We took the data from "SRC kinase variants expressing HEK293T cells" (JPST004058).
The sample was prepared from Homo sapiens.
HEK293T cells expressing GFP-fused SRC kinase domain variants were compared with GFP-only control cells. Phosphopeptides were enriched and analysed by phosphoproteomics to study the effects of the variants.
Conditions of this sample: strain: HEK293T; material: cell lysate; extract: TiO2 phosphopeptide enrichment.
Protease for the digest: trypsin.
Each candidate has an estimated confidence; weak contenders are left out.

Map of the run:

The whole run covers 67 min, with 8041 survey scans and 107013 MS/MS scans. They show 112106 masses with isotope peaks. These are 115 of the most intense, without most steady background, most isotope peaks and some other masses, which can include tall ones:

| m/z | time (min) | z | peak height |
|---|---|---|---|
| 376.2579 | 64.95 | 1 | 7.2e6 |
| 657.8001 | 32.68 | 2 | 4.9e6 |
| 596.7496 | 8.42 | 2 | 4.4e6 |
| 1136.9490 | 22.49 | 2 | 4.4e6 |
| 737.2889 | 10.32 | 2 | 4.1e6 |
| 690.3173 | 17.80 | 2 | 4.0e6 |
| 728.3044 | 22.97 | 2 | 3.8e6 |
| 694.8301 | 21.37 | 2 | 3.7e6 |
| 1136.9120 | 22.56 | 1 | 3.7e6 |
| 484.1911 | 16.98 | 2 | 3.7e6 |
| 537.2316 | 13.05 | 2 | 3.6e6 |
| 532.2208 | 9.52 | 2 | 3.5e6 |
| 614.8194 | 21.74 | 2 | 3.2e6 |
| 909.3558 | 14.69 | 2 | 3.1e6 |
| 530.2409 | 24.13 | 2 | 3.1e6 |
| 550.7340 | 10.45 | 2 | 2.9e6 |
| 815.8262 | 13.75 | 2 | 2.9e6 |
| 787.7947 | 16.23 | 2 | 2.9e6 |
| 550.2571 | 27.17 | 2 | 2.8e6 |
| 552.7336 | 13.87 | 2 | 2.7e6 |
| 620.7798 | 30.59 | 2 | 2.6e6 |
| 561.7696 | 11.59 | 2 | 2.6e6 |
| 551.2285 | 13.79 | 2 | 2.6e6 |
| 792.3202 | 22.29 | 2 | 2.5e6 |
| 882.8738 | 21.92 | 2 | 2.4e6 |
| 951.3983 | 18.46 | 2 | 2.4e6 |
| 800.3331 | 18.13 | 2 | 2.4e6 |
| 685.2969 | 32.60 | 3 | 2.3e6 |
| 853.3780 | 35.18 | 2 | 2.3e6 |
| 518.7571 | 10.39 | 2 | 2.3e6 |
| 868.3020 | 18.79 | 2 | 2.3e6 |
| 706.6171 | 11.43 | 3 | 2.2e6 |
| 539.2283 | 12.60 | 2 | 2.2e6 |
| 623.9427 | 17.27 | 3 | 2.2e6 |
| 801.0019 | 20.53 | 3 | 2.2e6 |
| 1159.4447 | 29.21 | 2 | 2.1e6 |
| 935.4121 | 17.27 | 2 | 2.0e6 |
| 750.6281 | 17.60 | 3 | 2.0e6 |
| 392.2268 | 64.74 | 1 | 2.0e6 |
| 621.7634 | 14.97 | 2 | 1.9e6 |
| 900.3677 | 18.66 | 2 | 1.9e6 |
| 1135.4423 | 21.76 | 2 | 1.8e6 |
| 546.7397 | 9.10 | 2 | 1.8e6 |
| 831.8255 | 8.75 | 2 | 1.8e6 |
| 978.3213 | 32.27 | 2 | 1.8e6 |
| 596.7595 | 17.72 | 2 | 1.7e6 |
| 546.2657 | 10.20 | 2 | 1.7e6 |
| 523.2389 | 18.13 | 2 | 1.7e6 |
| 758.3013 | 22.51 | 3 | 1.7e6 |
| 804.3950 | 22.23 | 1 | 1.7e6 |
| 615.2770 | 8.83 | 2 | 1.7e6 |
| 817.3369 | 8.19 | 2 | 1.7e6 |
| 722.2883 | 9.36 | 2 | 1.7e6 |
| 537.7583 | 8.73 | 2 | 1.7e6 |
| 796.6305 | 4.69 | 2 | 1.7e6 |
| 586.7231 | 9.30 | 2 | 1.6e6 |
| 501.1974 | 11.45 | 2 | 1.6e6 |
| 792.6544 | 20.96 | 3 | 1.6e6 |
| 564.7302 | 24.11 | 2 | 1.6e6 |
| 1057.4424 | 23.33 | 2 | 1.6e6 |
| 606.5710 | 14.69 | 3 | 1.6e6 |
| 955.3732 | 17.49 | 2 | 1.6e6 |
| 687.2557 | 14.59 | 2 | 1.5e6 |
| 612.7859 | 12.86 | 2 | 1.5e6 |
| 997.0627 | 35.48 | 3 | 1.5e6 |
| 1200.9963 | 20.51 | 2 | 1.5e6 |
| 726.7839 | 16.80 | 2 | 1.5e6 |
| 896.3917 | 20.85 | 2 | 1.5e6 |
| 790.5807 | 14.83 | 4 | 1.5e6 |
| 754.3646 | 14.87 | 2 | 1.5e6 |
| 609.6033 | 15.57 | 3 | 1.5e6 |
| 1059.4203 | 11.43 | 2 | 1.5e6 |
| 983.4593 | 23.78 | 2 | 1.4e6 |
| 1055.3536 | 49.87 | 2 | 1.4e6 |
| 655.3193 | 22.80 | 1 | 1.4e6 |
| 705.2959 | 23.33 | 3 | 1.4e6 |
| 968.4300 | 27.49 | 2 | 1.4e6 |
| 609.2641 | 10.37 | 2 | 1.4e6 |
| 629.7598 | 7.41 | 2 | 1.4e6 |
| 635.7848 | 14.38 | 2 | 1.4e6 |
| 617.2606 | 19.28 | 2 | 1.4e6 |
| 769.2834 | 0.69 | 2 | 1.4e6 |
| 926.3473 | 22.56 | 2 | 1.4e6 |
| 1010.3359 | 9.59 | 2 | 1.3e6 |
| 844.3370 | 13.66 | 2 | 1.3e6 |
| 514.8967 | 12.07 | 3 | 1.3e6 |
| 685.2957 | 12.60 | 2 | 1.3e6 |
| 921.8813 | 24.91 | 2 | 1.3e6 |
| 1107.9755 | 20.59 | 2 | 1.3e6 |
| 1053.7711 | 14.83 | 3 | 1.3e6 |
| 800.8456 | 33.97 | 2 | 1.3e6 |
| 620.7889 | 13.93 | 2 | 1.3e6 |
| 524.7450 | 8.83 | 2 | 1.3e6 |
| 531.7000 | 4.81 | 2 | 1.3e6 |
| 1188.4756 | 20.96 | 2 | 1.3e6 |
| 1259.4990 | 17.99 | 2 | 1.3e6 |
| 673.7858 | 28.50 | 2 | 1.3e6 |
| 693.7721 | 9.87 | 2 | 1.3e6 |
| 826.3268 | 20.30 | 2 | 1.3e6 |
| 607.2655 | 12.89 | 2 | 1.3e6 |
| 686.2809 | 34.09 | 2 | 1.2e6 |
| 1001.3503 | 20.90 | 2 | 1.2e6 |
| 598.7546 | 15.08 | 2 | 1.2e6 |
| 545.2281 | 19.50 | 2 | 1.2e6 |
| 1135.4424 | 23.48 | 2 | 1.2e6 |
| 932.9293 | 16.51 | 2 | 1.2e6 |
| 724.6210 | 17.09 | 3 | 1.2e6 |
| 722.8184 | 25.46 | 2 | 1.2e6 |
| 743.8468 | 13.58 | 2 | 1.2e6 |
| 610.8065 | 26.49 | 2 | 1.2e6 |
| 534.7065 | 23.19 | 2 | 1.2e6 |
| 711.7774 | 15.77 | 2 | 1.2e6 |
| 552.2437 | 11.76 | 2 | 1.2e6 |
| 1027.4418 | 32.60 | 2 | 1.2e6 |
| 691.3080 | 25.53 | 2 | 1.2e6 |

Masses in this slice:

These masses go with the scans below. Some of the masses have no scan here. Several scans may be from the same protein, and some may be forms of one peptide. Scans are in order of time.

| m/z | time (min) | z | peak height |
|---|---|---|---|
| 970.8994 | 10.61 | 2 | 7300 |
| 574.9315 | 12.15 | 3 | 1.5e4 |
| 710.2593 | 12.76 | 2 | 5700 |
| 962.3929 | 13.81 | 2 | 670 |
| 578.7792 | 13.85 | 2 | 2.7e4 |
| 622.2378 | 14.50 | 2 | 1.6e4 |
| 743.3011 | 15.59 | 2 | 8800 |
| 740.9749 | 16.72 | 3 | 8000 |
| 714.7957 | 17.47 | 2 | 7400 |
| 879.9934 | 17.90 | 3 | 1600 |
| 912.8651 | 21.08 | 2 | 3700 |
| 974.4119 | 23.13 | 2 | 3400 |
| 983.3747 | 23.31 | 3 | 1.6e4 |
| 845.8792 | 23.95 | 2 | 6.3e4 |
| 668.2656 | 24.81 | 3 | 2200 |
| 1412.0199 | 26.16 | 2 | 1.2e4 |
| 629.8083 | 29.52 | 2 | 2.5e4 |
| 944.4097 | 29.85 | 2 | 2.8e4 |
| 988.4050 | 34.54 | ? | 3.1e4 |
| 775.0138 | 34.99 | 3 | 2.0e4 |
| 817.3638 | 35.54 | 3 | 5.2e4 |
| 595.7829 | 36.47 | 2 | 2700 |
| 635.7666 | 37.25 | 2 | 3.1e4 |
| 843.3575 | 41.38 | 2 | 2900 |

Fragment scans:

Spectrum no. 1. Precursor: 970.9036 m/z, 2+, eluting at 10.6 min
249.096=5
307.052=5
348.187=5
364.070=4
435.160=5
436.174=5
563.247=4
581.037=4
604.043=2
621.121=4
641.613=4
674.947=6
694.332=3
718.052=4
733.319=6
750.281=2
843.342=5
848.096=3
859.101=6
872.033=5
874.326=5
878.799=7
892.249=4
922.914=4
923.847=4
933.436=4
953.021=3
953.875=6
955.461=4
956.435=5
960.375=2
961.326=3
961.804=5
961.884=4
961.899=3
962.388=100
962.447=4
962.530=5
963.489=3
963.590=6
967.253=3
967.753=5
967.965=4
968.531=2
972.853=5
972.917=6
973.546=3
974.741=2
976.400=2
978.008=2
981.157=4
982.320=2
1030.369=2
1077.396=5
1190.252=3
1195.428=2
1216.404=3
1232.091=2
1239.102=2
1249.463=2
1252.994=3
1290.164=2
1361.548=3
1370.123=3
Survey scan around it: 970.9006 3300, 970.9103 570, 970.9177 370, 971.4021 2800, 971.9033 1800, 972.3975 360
First choice: QHGEQLGGGGSGGGGY[Phospho]NNSK (0.25) or QHGEQLGGGGS[Phospho]GGGGYNNSK (0.25) or QHGEQLGGGGSGGGGYNNS[Phospho]K (0.10) or another sequence or form (0.40)
Peak assignments for the leading candidate: 249.096 b(2)-NH3, 348.187 y(3), 435.160 b(4)-NH3, 733.319 b(7)-NH3, 961.899 precursor-H2O²⁺, 962.388 precursor-NH3²⁺, 1077.396 y(11), 1361.548 y(15)

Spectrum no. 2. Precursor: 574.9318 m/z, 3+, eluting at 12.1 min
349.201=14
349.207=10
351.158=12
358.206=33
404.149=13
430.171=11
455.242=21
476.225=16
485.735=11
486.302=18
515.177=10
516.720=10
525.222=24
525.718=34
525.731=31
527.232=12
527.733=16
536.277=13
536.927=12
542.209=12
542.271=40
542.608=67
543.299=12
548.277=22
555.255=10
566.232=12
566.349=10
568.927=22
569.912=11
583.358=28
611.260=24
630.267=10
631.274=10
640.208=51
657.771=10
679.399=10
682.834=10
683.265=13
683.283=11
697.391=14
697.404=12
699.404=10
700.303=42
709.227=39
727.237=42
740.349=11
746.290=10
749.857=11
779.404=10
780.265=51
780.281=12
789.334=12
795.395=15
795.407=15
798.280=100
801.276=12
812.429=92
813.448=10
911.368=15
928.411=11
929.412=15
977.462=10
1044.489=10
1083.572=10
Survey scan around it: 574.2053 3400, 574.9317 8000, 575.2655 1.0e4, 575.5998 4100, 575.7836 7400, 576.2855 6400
First choice: RNS[Phospho]SDSAIDNPKPNK (0.60) or RNSS[Phospho]DSAIDNPKPNK (0.40)
Peak assignments for the leading candidate: 349.201 y(6)²⁺, 358.206 y(3), 486.302 y(4), 542.271 precursor-H3PO4³⁺, 542.608 precursor-H3PO4³⁺ M+1, 568.927 precursor-H2O³⁺, 583.358 y(5), 640.208 b(5), 682.834 b(13)-H3PO4²⁺, 683.283 b(12)²⁺, 697.404 y(6), 700.303 b(7)-H3PO4, 709.227 b(6)-H2O, 727.237 b(6), 780.265 b(7)-H2O, 795.395 y(7)-NH3, 798.280 b(7), 812.429 y(7), 911.368 b(8), 928.411 b(9)-H3PO4, 1083.572 y(10)

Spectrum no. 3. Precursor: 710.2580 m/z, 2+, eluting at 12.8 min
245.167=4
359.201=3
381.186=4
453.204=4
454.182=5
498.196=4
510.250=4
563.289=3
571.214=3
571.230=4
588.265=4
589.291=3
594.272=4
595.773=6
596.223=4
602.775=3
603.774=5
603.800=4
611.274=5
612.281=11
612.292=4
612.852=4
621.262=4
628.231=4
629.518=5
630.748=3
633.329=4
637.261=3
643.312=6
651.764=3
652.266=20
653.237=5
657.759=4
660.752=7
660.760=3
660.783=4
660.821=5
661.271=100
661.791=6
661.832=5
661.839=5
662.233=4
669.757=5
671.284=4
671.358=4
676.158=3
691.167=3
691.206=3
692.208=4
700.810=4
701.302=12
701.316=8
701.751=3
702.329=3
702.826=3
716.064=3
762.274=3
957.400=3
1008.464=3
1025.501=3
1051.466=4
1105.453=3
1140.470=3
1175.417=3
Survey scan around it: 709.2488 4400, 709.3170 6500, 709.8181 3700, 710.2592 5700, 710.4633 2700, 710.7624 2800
First choice: KS[Phospho]STSGS[Phospho]DFDTK (0.30) or KSS[Phospho]TSGS[Phospho]DFDTK (0.20) or KS[Phospho]STSGSDFDT[Phospho]K (0.10) or KSSTS[Phospho]GS[Phospho]DFDTK (0.05) or another sequence or form (0.35)
Peak assignments for the leading candidate: 510.250 y(4), 571.214 b(5), 628.231 b(6), 661.271 precursor-H3PO4²⁺, 701.751 precursor-NH3²⁺, 1175.417 b(11)-H3PO4

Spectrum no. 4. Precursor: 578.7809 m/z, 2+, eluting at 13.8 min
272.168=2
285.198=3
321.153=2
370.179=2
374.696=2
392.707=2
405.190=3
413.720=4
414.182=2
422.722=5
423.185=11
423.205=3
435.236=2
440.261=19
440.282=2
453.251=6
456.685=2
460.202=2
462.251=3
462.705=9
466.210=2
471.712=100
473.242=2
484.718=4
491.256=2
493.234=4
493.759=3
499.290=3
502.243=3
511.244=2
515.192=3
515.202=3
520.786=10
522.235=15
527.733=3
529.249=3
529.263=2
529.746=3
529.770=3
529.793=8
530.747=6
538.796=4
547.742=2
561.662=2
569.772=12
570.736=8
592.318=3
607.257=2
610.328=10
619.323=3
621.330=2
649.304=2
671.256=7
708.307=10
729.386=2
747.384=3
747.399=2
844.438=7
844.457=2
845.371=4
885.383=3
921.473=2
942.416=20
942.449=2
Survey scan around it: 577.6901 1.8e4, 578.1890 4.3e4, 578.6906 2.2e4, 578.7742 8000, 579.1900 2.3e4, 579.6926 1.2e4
First choice: ITPHTS[Phospho]PAPR (0.95)
Peak assignments: 272.168 y(2), 414.182 y(7)-H2O²⁺, 422.722 y(8)-H3PO4²⁺, 423.185 y(7)²⁺, 440.261 y(4), 462.705 y(8)-H2O²⁺, 471.712 y(8)²⁺, 522.235 y(9)²⁺, 529.793 precursor-H3PO4²⁺, 569.772 precursor-H2O²⁺, 607.257 y(5), 610.328 y(6)-H3PO4, 619.323 b(6)-H3PO4, 671.256 int(PHTS[Phospho]PA), 708.307 y(6), 747.384 y(7)-H3PO4, 844.438 y(8)-H3PO4, 845.371 y(7), 885.383 b(8), 942.416 y(8)

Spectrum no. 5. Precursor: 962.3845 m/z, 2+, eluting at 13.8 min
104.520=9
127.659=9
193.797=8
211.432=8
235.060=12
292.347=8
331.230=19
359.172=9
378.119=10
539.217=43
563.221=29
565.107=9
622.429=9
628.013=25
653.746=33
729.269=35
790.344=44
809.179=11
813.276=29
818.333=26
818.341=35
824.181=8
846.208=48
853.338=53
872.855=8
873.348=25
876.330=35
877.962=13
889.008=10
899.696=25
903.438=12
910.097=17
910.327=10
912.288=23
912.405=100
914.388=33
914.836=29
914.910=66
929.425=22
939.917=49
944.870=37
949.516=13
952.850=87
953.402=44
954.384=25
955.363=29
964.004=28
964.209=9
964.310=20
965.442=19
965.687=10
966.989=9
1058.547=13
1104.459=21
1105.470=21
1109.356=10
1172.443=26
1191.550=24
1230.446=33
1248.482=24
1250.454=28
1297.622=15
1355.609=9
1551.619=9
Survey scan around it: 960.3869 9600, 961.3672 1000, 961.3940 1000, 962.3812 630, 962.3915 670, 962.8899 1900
First choice: [Gln->pyro-Glu]-QHGEQLGGGGSGGGGY[Phospho]NNSK (0.85) or another sequence or form (0.15)
Peak assignments: 563.221 b(5), 790.344 b(8), 876.330 y(8), 1105.470 b(13), 1230.446 y(14)-H2O, 1248.482 y(14)

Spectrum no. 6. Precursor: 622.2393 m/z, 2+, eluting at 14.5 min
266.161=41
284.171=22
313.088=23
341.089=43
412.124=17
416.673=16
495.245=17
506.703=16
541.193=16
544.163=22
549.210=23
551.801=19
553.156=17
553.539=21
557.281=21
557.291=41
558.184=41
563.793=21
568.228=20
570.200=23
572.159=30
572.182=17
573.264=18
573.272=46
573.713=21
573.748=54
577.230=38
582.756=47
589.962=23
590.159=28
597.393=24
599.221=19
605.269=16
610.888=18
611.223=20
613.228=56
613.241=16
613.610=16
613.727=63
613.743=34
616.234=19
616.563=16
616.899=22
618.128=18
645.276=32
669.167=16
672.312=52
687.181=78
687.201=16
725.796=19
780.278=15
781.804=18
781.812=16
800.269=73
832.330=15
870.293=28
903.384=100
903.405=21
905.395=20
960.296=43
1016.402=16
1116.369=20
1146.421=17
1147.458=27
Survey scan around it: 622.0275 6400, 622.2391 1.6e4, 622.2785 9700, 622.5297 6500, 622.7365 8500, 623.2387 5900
First choice: PY[Phospho]AC[Carbamidomethyl]DIC[Carbamidomethyl]HK (0.99)
Peak assignments: 266.161 y(2)-H2O, 284.171 y(2), 341.089 b(2), 412.124 b(3), 416.673 y(6)²⁺, 544.163 a(4), 557.291 y(4), 572.159 b(4), 573.713 y(8)²⁺, 613.228 precursor-H2O²⁺, 613.727 precursor-NH3²⁺, 669.167 b(5)-H2O, 672.312 y(5), 687.181 b(5), 800.269 b(6), 832.330 y(6), 903.384 y(7), 960.296 b(7), 1146.421 y(8)

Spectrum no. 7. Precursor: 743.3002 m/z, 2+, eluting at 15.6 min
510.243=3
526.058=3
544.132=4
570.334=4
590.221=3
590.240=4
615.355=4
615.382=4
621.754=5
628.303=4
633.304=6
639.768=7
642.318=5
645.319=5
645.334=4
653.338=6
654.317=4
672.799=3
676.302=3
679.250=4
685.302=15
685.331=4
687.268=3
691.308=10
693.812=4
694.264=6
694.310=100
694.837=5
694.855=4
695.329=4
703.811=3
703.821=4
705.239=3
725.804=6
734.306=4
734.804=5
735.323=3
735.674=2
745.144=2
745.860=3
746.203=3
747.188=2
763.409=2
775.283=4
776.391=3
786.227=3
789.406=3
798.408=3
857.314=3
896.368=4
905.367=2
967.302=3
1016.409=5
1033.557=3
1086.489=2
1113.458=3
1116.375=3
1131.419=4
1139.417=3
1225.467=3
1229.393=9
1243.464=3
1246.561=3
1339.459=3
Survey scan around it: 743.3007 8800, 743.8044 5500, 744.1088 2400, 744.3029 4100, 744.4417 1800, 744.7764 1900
First choice: KKDELS[Phospho]DY[Phospho]AEK (0.99)
Peak assignments: 526.058 int(S[Phospho]DY[Phospho]), 590.221 y(4), 679.250 y(10)²⁺, 694.310 precursor-H3PO4²⁺, 705.239 y(5), 734.306 precursor-H2O²⁺, 734.804 precursor-H2O²⁺ M+1, 798.408 b(7)-H3PO4, 896.368 b(7), 967.302 y(7)-H2O, 1016.409 y(8)-H3PO4, 1131.419 y(9)-H3PO4, 1139.417 b(8), 1229.393 y(9), 1339.459 b(10)

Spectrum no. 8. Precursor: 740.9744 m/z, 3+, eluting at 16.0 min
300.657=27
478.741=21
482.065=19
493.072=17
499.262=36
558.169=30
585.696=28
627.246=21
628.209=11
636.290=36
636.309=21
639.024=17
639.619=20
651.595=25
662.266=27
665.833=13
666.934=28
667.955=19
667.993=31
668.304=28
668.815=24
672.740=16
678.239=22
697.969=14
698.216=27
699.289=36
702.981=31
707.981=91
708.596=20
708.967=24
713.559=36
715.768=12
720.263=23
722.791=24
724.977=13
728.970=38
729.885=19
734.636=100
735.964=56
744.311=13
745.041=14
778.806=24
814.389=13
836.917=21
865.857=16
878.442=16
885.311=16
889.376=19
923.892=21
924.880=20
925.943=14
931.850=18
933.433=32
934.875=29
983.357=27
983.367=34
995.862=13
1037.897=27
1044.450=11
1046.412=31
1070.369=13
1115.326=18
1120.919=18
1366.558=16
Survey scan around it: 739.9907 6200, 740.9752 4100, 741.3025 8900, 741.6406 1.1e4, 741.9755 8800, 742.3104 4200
First choice: MS[Phospho]HSSSSDTDINEIHTNHK via the M+1 peak (0.10) or MSHSS[Phospho]SSDTDINEIHTNHK via the M+1 peak (0.10) or MSHS[Phospho]SSSDTDINEIHTNHK via the M+1 peak (0.10) or MSHSSSS[Phospho]DTDINEIHTNHK via the M+1 peak (0.05) or another sequence or form (0.65)
Peak assignments for the leading candidate: 499.262 y(4), 558.169 b(10)²⁺, 636.309 y(5), 707.981 precursor-H3PO4³⁺, 734.636 precursor-H2O³⁺, 878.442 y(7), 1115.326 b(10)

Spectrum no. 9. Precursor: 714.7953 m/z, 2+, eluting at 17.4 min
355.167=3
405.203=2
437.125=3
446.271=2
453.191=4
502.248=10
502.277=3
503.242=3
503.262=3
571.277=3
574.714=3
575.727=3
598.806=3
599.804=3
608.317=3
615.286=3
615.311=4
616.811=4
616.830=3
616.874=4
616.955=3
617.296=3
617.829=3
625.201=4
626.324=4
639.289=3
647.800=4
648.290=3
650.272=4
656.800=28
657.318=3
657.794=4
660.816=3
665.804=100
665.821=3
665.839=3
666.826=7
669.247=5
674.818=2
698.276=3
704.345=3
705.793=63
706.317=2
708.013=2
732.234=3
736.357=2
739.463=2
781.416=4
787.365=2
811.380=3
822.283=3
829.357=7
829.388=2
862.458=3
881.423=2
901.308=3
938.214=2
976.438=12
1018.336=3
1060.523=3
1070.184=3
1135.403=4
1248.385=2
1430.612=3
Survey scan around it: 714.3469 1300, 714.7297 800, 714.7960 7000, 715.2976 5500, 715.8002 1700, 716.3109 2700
First choice: ERS[Phospho]PPLS[Phospho]PEEK (0.99)
Peak assignments: 355.167 b(3)-H3PO4, 405.203 y(3), 502.248 y(4), 571.277 y(5)-H3PO4, 650.272 y(10)²⁺, 665.804 precursor-H3PO4²⁺, 669.247 y(5), 705.793 precursor-H2O²⁺, 781.416 y(7)-H3PO4, 829.357 b(7)-H3PO4, 976.438 y(8), 1135.403 b(9)-H2O

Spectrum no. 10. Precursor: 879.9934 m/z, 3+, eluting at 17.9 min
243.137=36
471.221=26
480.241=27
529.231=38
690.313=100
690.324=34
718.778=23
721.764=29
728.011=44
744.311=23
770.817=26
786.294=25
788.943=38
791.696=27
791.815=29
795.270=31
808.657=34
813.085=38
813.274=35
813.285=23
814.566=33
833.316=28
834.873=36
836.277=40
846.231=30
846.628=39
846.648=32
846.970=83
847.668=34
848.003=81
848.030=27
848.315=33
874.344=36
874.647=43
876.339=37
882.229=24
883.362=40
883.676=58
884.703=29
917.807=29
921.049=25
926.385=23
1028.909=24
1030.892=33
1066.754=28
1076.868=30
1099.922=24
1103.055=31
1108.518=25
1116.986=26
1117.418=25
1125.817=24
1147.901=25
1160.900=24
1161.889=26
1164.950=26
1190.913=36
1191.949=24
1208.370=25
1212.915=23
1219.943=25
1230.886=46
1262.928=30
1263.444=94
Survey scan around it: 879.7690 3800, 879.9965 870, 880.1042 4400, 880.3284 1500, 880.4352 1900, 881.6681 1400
First choice: ISGSGSNSDMMENSKEEGT[Phospho]S[Phospho]SSEK (0.05) or ISGSGSNSDMMENSKEEGTS[Phospho]S[Phospho]SEK (0.05) or ISGSGSNSDMMENSKEEGT[Phospho]SS[Phospho]SEK (0.05) or ISGSGSNSDMMENSKEEGT[Phospho]SSS[Phospho]EK (0.05) or another sequence or form (0.80)
Peak assignments for the leading candidate: 471.221 b(6)-H2O, 690.313 b(8), 721.764 y(12)²⁺, 786.294 y(13)²⁺, 883.362 b(17)-H2O²⁺, 1190.913 y(21)²⁺, 1262.928 y(23)²⁺

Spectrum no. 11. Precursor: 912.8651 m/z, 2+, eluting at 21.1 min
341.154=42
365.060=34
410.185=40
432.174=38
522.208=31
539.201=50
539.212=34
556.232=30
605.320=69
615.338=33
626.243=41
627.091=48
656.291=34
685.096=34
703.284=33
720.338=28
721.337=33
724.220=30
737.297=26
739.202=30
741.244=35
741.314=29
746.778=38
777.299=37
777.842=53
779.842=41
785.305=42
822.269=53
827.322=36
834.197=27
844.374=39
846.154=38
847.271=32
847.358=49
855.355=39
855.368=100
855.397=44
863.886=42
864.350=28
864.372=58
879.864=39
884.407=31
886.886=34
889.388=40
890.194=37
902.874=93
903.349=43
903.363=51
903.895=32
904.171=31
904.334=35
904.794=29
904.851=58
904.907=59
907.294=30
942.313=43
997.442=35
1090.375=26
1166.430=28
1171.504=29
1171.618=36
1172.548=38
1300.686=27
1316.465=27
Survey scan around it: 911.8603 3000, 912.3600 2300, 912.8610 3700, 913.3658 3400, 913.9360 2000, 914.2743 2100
First choice: QTQS[Phospho]ESSNYDSELEK (0.75) or QT[Phospho]QSESSNYDSELEK (0.10)
Peak assignments for the leading candidate: 556.232 b(5)-H3PO4, 720.338 y(6), 724.220 b(6)-NH3, 741.244 b(6), 904.334 precursor-NH3²⁺, 942.313 b(8), 997.442 y(8), 1171.504 y(10)

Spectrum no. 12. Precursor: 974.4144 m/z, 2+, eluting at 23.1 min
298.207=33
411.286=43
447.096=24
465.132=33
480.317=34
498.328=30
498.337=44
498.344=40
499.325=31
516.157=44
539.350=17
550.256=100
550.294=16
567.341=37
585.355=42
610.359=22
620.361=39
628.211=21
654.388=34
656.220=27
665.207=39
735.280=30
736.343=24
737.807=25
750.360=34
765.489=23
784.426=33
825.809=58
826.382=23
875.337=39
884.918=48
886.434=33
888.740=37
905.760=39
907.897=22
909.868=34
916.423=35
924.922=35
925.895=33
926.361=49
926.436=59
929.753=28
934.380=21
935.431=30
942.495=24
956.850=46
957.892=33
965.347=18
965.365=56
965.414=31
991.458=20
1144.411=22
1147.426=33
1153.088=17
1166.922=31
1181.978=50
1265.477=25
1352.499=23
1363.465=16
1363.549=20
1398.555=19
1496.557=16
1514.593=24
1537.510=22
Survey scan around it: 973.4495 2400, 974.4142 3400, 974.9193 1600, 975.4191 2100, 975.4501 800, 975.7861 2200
First choice: VVVISSSEDS[Phospho]DAENSSSR (0.80) or another sequence or form (0.20)
Peak assignments: 298.207 b(3), 411.286 b(4), 480.317 b(5)-H2O, 498.328 b(5), 550.256 y(5), 567.341 b(6)-H2O, 585.355 b(6), 654.388 b(7)-H2O, 825.809 y(15)²⁺, 875.337 y(16)²⁺, 934.380 y(9)-H3PO4, 965.414 precursor-H2O²⁺, 1265.477 y(12)-H3PO4, 1352.499 y(13)-H3PO4, 1363.465 y(12), 1398.555 b(13), 1537.510 y(14)

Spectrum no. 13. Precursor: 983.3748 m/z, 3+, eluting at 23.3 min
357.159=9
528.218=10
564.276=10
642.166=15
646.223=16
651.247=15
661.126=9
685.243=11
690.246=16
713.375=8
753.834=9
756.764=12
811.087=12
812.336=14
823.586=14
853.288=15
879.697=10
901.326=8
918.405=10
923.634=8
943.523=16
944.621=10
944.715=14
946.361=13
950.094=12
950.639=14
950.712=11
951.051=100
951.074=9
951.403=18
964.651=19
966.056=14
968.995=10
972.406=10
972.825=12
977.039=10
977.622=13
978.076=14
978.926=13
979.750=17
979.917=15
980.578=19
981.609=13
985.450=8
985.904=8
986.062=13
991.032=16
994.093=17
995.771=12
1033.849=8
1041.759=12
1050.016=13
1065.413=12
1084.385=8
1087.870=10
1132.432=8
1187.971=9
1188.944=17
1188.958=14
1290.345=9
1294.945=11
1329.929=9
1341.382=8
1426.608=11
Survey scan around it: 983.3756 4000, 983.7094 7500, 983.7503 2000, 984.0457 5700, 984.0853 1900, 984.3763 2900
First choice: DDSTHESLSQES[Phospho]ES[Phospho]EEDGIHVDSQK (0.10) or DDSTHESLSQESES[Phospho]EEDGIHVDS[Phospho]QK (0.05) or DDSTHESLSQES[Phospho]ESEEDGIHVDS[Phospho]QK (0.05) or DDSTHES[Phospho]LS[Phospho]QESESEEDGIHVDSQK (0.05) or another sequence or form (0.75)
Peak assignments for the leading candidate: 564.276 y(10)²⁺, 685.243 b(6), 690.246 b(12)-NH3²⁺, 950.712 precursor-H3PO4³⁺, 972.406 b(9), 1132.432 y(19)²⁺, 1187.971 y(20)-H2O²⁺

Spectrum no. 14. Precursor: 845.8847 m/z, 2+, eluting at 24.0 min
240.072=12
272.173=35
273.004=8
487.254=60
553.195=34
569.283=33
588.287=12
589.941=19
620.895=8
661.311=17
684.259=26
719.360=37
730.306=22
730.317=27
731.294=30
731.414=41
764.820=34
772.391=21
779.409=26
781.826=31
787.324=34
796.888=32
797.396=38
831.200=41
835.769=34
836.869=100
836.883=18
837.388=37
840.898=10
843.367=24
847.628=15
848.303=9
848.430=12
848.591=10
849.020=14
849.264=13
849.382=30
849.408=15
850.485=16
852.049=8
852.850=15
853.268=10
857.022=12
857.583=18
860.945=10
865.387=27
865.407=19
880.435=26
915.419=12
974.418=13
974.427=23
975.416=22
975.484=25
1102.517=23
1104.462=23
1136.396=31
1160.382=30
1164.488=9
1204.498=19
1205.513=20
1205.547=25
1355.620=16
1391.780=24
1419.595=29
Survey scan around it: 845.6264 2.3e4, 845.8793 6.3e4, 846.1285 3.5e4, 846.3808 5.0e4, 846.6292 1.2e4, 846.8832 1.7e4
First choice: KQTETEMLY[Phospho]GSAPR (0.95)
Peak assignments: 272.173 y(2), 487.254 b(4), 730.306 y(6), 781.826 y(13)²⁺, 796.888 precursor-H3PO4²⁺, 797.396 precursor-H3PO4²⁺ M+1, 836.869 precursor-H2O²⁺, 843.367 y(7), 974.418 y(8), 1204.498 b(9), 1419.595 b(12)

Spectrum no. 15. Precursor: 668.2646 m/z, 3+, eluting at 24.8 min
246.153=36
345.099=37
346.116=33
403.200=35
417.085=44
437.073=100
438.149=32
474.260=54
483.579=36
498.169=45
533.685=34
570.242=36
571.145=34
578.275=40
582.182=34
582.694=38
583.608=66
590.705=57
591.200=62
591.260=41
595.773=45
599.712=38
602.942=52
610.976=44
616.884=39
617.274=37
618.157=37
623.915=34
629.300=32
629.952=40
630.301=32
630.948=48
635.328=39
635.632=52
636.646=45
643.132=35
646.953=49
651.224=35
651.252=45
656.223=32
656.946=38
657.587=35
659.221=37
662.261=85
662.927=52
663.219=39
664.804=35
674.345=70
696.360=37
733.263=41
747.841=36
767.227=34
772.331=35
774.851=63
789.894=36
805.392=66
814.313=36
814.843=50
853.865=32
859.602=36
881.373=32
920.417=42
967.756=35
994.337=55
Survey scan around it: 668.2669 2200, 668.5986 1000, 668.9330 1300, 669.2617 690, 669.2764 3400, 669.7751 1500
First choice: EY[Phospho]SSEHQAADMAEIDAR (0.70) or EYS[Phospho]SEHQAADMAEIDAR (0.15) or another sequence or form (0.15)
Peak assignments for the leading candidate: 246.153 y(2), 403.200 y(7)²⁺, 474.260 y(4), 498.169 b(8)-NH3²⁺, 533.685 b(9)-NH3²⁺, 590.705 b(10)-H2O²⁺, 591.200 b(10)-NH3²⁺, 595.773 y(11)²⁺, 599.712 b(10)²⁺, 656.223 b(11)-H2O²⁺, 662.261 precursor-H2O³⁺, 674.345 y(6), 772.331 y(14)²⁺, 805.392 y(7), 920.417 y(8), 994.337 b(8)-H2O

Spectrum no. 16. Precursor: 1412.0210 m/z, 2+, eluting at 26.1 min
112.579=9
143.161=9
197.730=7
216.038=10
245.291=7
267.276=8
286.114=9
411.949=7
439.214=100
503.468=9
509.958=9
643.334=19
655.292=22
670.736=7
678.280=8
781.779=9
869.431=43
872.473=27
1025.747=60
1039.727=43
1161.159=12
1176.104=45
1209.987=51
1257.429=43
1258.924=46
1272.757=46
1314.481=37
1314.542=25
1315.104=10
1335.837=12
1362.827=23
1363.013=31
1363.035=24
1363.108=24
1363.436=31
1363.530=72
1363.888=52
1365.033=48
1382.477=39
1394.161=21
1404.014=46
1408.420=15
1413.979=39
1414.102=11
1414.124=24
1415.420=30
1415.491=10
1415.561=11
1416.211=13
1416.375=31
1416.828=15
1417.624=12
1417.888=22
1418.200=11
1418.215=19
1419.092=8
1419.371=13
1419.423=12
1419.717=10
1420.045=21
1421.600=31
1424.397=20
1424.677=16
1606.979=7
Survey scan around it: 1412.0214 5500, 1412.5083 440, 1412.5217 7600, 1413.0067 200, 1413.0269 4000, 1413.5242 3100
First choice: GLMAGGRPEGQY[Phospho]S[Phospho]EDEDTDTDEYK (0.35) or GLMAGGRPEGQY[Phospho]SEDEDT[Phospho]DTDEYK (0.15) or GLMAGGRPEGQYS[Phospho]EDEDT[Phospho]DTDEYK (0.10) or another sequence or form (0.40)
Peak assignments for the leading candidate: 439.214 y(3), 643.334 b(7), 655.292 y(5), 869.431 b(9), 1257.429 b(22)²⁺, 1363.035 precursor-H3PO4²⁺, 1363.530 precursor-H3PO4²⁺ M+1

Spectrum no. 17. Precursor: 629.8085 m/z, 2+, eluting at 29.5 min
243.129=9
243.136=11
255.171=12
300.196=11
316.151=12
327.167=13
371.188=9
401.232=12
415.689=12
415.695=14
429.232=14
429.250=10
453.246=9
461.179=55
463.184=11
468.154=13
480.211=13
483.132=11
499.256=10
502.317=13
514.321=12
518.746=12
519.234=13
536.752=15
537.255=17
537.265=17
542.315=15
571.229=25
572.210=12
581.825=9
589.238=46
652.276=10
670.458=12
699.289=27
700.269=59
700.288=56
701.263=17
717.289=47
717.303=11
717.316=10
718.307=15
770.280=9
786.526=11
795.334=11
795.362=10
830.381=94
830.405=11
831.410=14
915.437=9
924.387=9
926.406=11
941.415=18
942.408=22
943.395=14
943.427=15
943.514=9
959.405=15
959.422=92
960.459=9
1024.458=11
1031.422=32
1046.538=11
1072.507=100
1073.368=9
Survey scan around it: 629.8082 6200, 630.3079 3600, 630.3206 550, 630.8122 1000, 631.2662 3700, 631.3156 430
First choice: SVIELQQY[Phospho]AK (0.99)
Peak assignments: 243.136 int(IE), 300.196 b(3), 415.695 y(6)²⁺, 429.232 b(4), 461.179 y(3), 480.211 y(7)²⁺, 514.321 a(5), 536.752 y(8)²⁺, 537.255 y(8)²⁺ M+1, 542.315 b(5), 571.229 y(4)-H2O, 572.210 y(4)-NH3, 589.238 y(4), 700.269 y(5)-NH3, 717.303 y(5), 830.381 y(6), 941.415 y(7)-H2O, 942.408 y(7)-NH3, 959.422 y(7), 1024.458 b(8)-NH3, 1072.507 y(8)

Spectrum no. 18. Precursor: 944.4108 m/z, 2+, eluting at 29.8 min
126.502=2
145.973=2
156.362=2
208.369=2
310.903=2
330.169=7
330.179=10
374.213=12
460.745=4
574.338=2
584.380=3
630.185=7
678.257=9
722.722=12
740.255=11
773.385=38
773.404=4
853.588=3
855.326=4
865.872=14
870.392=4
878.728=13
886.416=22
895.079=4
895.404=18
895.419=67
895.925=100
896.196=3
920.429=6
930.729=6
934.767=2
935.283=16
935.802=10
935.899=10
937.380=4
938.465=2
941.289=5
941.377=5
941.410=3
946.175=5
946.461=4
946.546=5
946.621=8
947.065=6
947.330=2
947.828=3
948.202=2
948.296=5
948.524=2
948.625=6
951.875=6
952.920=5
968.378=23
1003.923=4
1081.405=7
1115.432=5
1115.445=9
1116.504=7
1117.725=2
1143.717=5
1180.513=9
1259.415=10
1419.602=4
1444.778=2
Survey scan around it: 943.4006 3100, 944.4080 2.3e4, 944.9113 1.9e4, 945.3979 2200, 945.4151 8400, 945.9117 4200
First choice: KNSS[Phospho]QDDLFPTSDTPR (0.85) or another sequence or form (0.15)
Peak assignments: 330.179 b(3), 740.255 b(6), 773.385 y(7), 870.392 b(8)-H3PO4, 895.419 precursor-H3PO4²⁺, 895.925 precursor-H3PO4²⁺ M+1, 935.899 precursor-NH3²⁺, 968.378 b(8), 1115.445 b(9)

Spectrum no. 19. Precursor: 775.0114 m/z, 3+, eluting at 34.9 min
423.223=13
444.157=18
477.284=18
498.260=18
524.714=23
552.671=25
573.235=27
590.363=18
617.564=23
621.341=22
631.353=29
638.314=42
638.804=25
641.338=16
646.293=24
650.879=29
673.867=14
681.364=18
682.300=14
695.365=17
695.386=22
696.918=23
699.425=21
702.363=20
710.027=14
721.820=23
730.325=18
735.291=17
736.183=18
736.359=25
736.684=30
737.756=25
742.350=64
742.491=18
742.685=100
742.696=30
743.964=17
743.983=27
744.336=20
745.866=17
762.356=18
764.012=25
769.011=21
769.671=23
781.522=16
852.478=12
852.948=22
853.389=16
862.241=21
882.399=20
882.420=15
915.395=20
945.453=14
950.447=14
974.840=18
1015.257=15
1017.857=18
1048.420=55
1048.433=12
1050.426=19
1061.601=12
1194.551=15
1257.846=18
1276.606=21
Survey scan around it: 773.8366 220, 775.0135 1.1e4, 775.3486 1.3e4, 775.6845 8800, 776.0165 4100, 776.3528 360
First choice: RLSS[Phospho]AS[Phospho]TGKPPLSVEDDFEK (0.15) or RLS[Phospho]S[Phospho]ASTGKPPLSVEDDFEK (0.15) or RLS[Phospho]SAS[Phospho]TGKPPLSVEDDFEK (0.15) or RLSSAS[Phospho]T[Phospho]GKPPLSVEDDFEK (0.15) or another sequence or form (0.40)
Peak assignments for the leading candidate: 423.223 y(3), 524.714 b(9)²⁺, 573.235 b(10)²⁺, 638.314 y(11)²⁺, 702.363 y(12)²⁺, 721.820 b(13)²⁺, 742.350 precursor-H3PO4³⁺, 742.685 precursor-H3PO4³⁺ M+1, 762.356 b(14)-H2O²⁺, 769.011 precursor-H2O³⁺, 950.447 b(9)-H3PO4, 1048.420 b(9)

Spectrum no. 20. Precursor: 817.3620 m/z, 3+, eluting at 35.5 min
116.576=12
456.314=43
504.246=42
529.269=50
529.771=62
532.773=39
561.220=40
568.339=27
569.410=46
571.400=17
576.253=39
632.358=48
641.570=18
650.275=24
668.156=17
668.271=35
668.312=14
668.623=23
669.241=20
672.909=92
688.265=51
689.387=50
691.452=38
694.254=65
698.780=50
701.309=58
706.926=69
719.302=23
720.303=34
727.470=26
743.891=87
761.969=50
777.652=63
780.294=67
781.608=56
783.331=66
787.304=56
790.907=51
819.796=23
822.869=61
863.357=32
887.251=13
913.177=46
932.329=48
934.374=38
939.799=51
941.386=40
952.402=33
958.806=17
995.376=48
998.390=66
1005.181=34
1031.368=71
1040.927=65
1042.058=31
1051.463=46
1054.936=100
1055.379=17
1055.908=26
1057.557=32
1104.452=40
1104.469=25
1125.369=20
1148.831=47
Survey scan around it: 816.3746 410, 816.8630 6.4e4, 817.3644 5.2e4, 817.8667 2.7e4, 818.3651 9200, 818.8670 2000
First choice: KLDDSC[Carbamidomethyl]SGSVTY[Phospho]SY[Phospho]SALIVPK (0.65) or KLDDSC[Carbamidomethyl]SGS[Phospho]VTY[Phospho]SYSALIVPK (0.05) or another sequence or form (0.30)
Peak assignments for the leading candidate: 456.314 y(4), 529.269 y(9)²⁺, 529.771 y(9)²⁺ M+1, 688.265 b(12)-H2O²⁺, 701.309 y(11)²⁺, 719.302 b(6), 727.470 y(7), 822.869 y(14)²⁺, 863.357 b(8), 932.329 b(16)-H2O²⁺

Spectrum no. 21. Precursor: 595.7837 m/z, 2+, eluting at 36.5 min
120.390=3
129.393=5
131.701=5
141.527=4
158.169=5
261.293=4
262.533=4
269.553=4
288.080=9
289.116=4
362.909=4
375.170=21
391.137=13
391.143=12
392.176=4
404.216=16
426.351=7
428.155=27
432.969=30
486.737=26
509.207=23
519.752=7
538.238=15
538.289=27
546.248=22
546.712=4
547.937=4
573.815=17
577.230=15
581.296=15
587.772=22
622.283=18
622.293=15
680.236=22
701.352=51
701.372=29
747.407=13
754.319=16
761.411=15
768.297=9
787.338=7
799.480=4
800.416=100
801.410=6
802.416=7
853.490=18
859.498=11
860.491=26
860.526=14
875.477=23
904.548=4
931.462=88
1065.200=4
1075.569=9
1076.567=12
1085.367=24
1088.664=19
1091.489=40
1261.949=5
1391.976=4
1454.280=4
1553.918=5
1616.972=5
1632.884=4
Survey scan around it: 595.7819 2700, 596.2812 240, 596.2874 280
First choice: VC[Carbamidomethyl]MVYDLYK (0.99)
Peak assignments: 391.143 b(3), 509.207 int(MVYD), 538.289 y(4), 546.248 y(8)²⁺, 701.352 y(5), 768.297 b(6), 800.416 y(6), 931.462 y(7), 1091.489 y(8)

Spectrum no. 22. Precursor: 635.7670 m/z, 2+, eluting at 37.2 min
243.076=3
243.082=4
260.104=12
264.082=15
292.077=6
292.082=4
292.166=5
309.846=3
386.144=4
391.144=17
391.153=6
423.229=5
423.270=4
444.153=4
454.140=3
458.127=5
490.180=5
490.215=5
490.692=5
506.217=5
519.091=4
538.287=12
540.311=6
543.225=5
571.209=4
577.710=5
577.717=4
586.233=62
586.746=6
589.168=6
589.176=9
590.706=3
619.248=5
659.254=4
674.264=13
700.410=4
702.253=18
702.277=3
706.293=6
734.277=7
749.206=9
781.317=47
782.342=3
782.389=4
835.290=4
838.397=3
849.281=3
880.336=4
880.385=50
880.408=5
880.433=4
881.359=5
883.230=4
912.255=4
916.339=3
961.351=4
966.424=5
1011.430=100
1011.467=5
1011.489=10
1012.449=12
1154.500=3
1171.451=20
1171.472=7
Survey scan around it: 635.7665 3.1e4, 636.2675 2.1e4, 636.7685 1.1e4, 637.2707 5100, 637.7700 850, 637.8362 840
Against scan 21, the neutral mass is about 79.97 Da heavier. Recurring here: scan 21's b(3) and y(4). Moved by the same mass, divided by the ion's charge: scan 21's y(5) to 781.317, y(6) to 880.385, y(7) to 1011.430, y(8) to 1171.451, y(8)²⁺ to 586.233.
First choice: VC[Carbamidomethyl]MVY[Phospho]DLYK (0.99)
Peak assignments: 260.104 b(2), 264.082 int(C[Carbamidomethyl]M-CO), 292.077 int(C[Carbamidomethyl]M), 292.166 y(2)-H2O, 391.144 b(3), 490.215 b(4), 506.217 y(7)²⁺, 538.287 y(4), 577.717 y(8)-NH3²⁺, 586.233 y(8)²⁺, 589.176 int(MVY[Phospho]D), 781.317 y(5), 880.385 y(6), 961.351 b(7), 1011.430 y(7), 1171.451 y(8)

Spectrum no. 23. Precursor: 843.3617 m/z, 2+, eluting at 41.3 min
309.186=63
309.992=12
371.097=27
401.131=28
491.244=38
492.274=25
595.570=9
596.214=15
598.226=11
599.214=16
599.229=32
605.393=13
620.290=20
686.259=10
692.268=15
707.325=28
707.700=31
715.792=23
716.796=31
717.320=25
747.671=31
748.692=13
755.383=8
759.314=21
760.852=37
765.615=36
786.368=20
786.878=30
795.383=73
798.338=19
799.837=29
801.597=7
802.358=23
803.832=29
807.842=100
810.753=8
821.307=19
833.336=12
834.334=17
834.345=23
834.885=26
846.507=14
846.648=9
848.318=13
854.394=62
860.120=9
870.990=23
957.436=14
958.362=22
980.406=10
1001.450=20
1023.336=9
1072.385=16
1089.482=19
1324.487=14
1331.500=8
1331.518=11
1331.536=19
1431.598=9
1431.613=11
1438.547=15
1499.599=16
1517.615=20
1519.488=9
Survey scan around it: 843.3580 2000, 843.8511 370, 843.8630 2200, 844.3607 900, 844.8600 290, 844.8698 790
First choice: APSVY[Phospho]SFFSEEGTGK (0.98)
Peak assignments: 491.244 y(5), 598.226 b(5), 620.290 y(6), 707.325 y(7), 715.792 y(12)²⁺, 759.314 y(13)²⁺, 807.842 y(14)²⁺, 834.345 precursor-H2O²⁺, 854.394 y(8), 1001.450 y(9), 1324.487 b(11), 1331.518 y(11), 1499.599 y(13)-H2O, 1517.615 y(13)

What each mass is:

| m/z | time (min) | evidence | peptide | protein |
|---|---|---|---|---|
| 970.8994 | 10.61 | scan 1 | QHGEQLGGGGSGGGGY[Phospho]NNSK (only a guess) | PUM1, if the peptide is right |
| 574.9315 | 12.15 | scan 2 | RNS[Phospho]SDSAIDNPKPNK (site uncertain) | ATRX |
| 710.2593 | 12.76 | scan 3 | KS[Phospho]STSGS[Phospho]DFDTK (only a guess) | ATRX, if the peptide is right |
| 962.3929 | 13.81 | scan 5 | [Gln->pyro-Glu]-QHGEQLGGGGSGGGGY[Phospho]NNSK | PUM1 |
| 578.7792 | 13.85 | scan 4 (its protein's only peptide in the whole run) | ITPHTS[Phospho]PAPR | PAN3 (rests on one peptide) |
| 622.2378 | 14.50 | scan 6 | PY[Phospho]AC[Carbamidomethyl]DIC[Carbamidomethyl]HK | ZBTB21 |
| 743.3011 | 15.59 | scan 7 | KKDELS[Phospho]DY[Phospho]AEK | ATRX |
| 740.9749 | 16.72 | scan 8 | MS[Phospho]HSSSSDTDINEIHTNHK via the M+1 peak (only a guess) | ATRX, if the peptide is right |
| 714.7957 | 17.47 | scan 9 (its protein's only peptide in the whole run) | ERS[Phospho]PPLS[Phospho]PEEK | AHI1 (rests on one peptide) |
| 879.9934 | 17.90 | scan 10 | ISGSGSNSDMMENSKEEGT[Phospho]S[Phospho]SSEK (only a guess) | ATRX, if the peptide is right |
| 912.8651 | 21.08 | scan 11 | QTQS[Phospho]ESSNYDSELEK (site uncertain) | ATRX |
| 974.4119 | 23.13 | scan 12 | VVVISSSEDS[Phospho]DAENSSSR (uncertain) | PML, if the peptide is right |
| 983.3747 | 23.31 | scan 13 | DDSTHESLSQES[Phospho]ES[Phospho]EEDGIHVDSQK (only a guess) | RPAP3, if the peptide is right |
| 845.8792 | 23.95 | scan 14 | KQTETEMLY[Phospho]GSAPR | PRC1 |
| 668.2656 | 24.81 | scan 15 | EY[Phospho]SSEHQAADMAEIDAR (site uncertain) | CCDC61 |
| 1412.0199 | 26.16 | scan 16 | GLMAGGRPEGQY[Phospho]S[Phospho]EDEDTDTDEYK (only a guess) | RIC8A, if the peptide is right |
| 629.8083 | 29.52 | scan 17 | SVIELQQY[Phospho]AK | DGCR8 |
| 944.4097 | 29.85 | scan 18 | KNSS[Phospho]QDDLFPTSDTPR | RPAP3 |
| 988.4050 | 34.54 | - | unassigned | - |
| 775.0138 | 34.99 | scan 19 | RLSS[Phospho]AS[Phospho]TGKPPLSVEDDFEK (only a guess) | ZC3H11A (or a close relative), if the peptide is right |
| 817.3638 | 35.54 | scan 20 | KLDDSC[Carbamidomethyl]SGSVTY[Phospho]SY[Phospho]SALIVPK (uncertain) | ATRX, if the peptide is right |
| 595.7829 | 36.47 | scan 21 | VC[Carbamidomethyl]MVYDLYK | ATIC |
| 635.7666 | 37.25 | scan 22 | VC[Carbamidomethyl]MVY[Phospho]DLYK | ATIC |
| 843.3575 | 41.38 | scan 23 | APSVY[Phospho]SFFSEEGTGK | ZNF106 |

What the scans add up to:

- Scans 2, 7 and 11: 3 peptides of Transcriptional regulator ATRX (ATRX, P46100). These scans cover residues 701-715, 809-823 and 1056-1066 of its 2492 residues. Scans 3, 8, 10 and 20 may belong here too.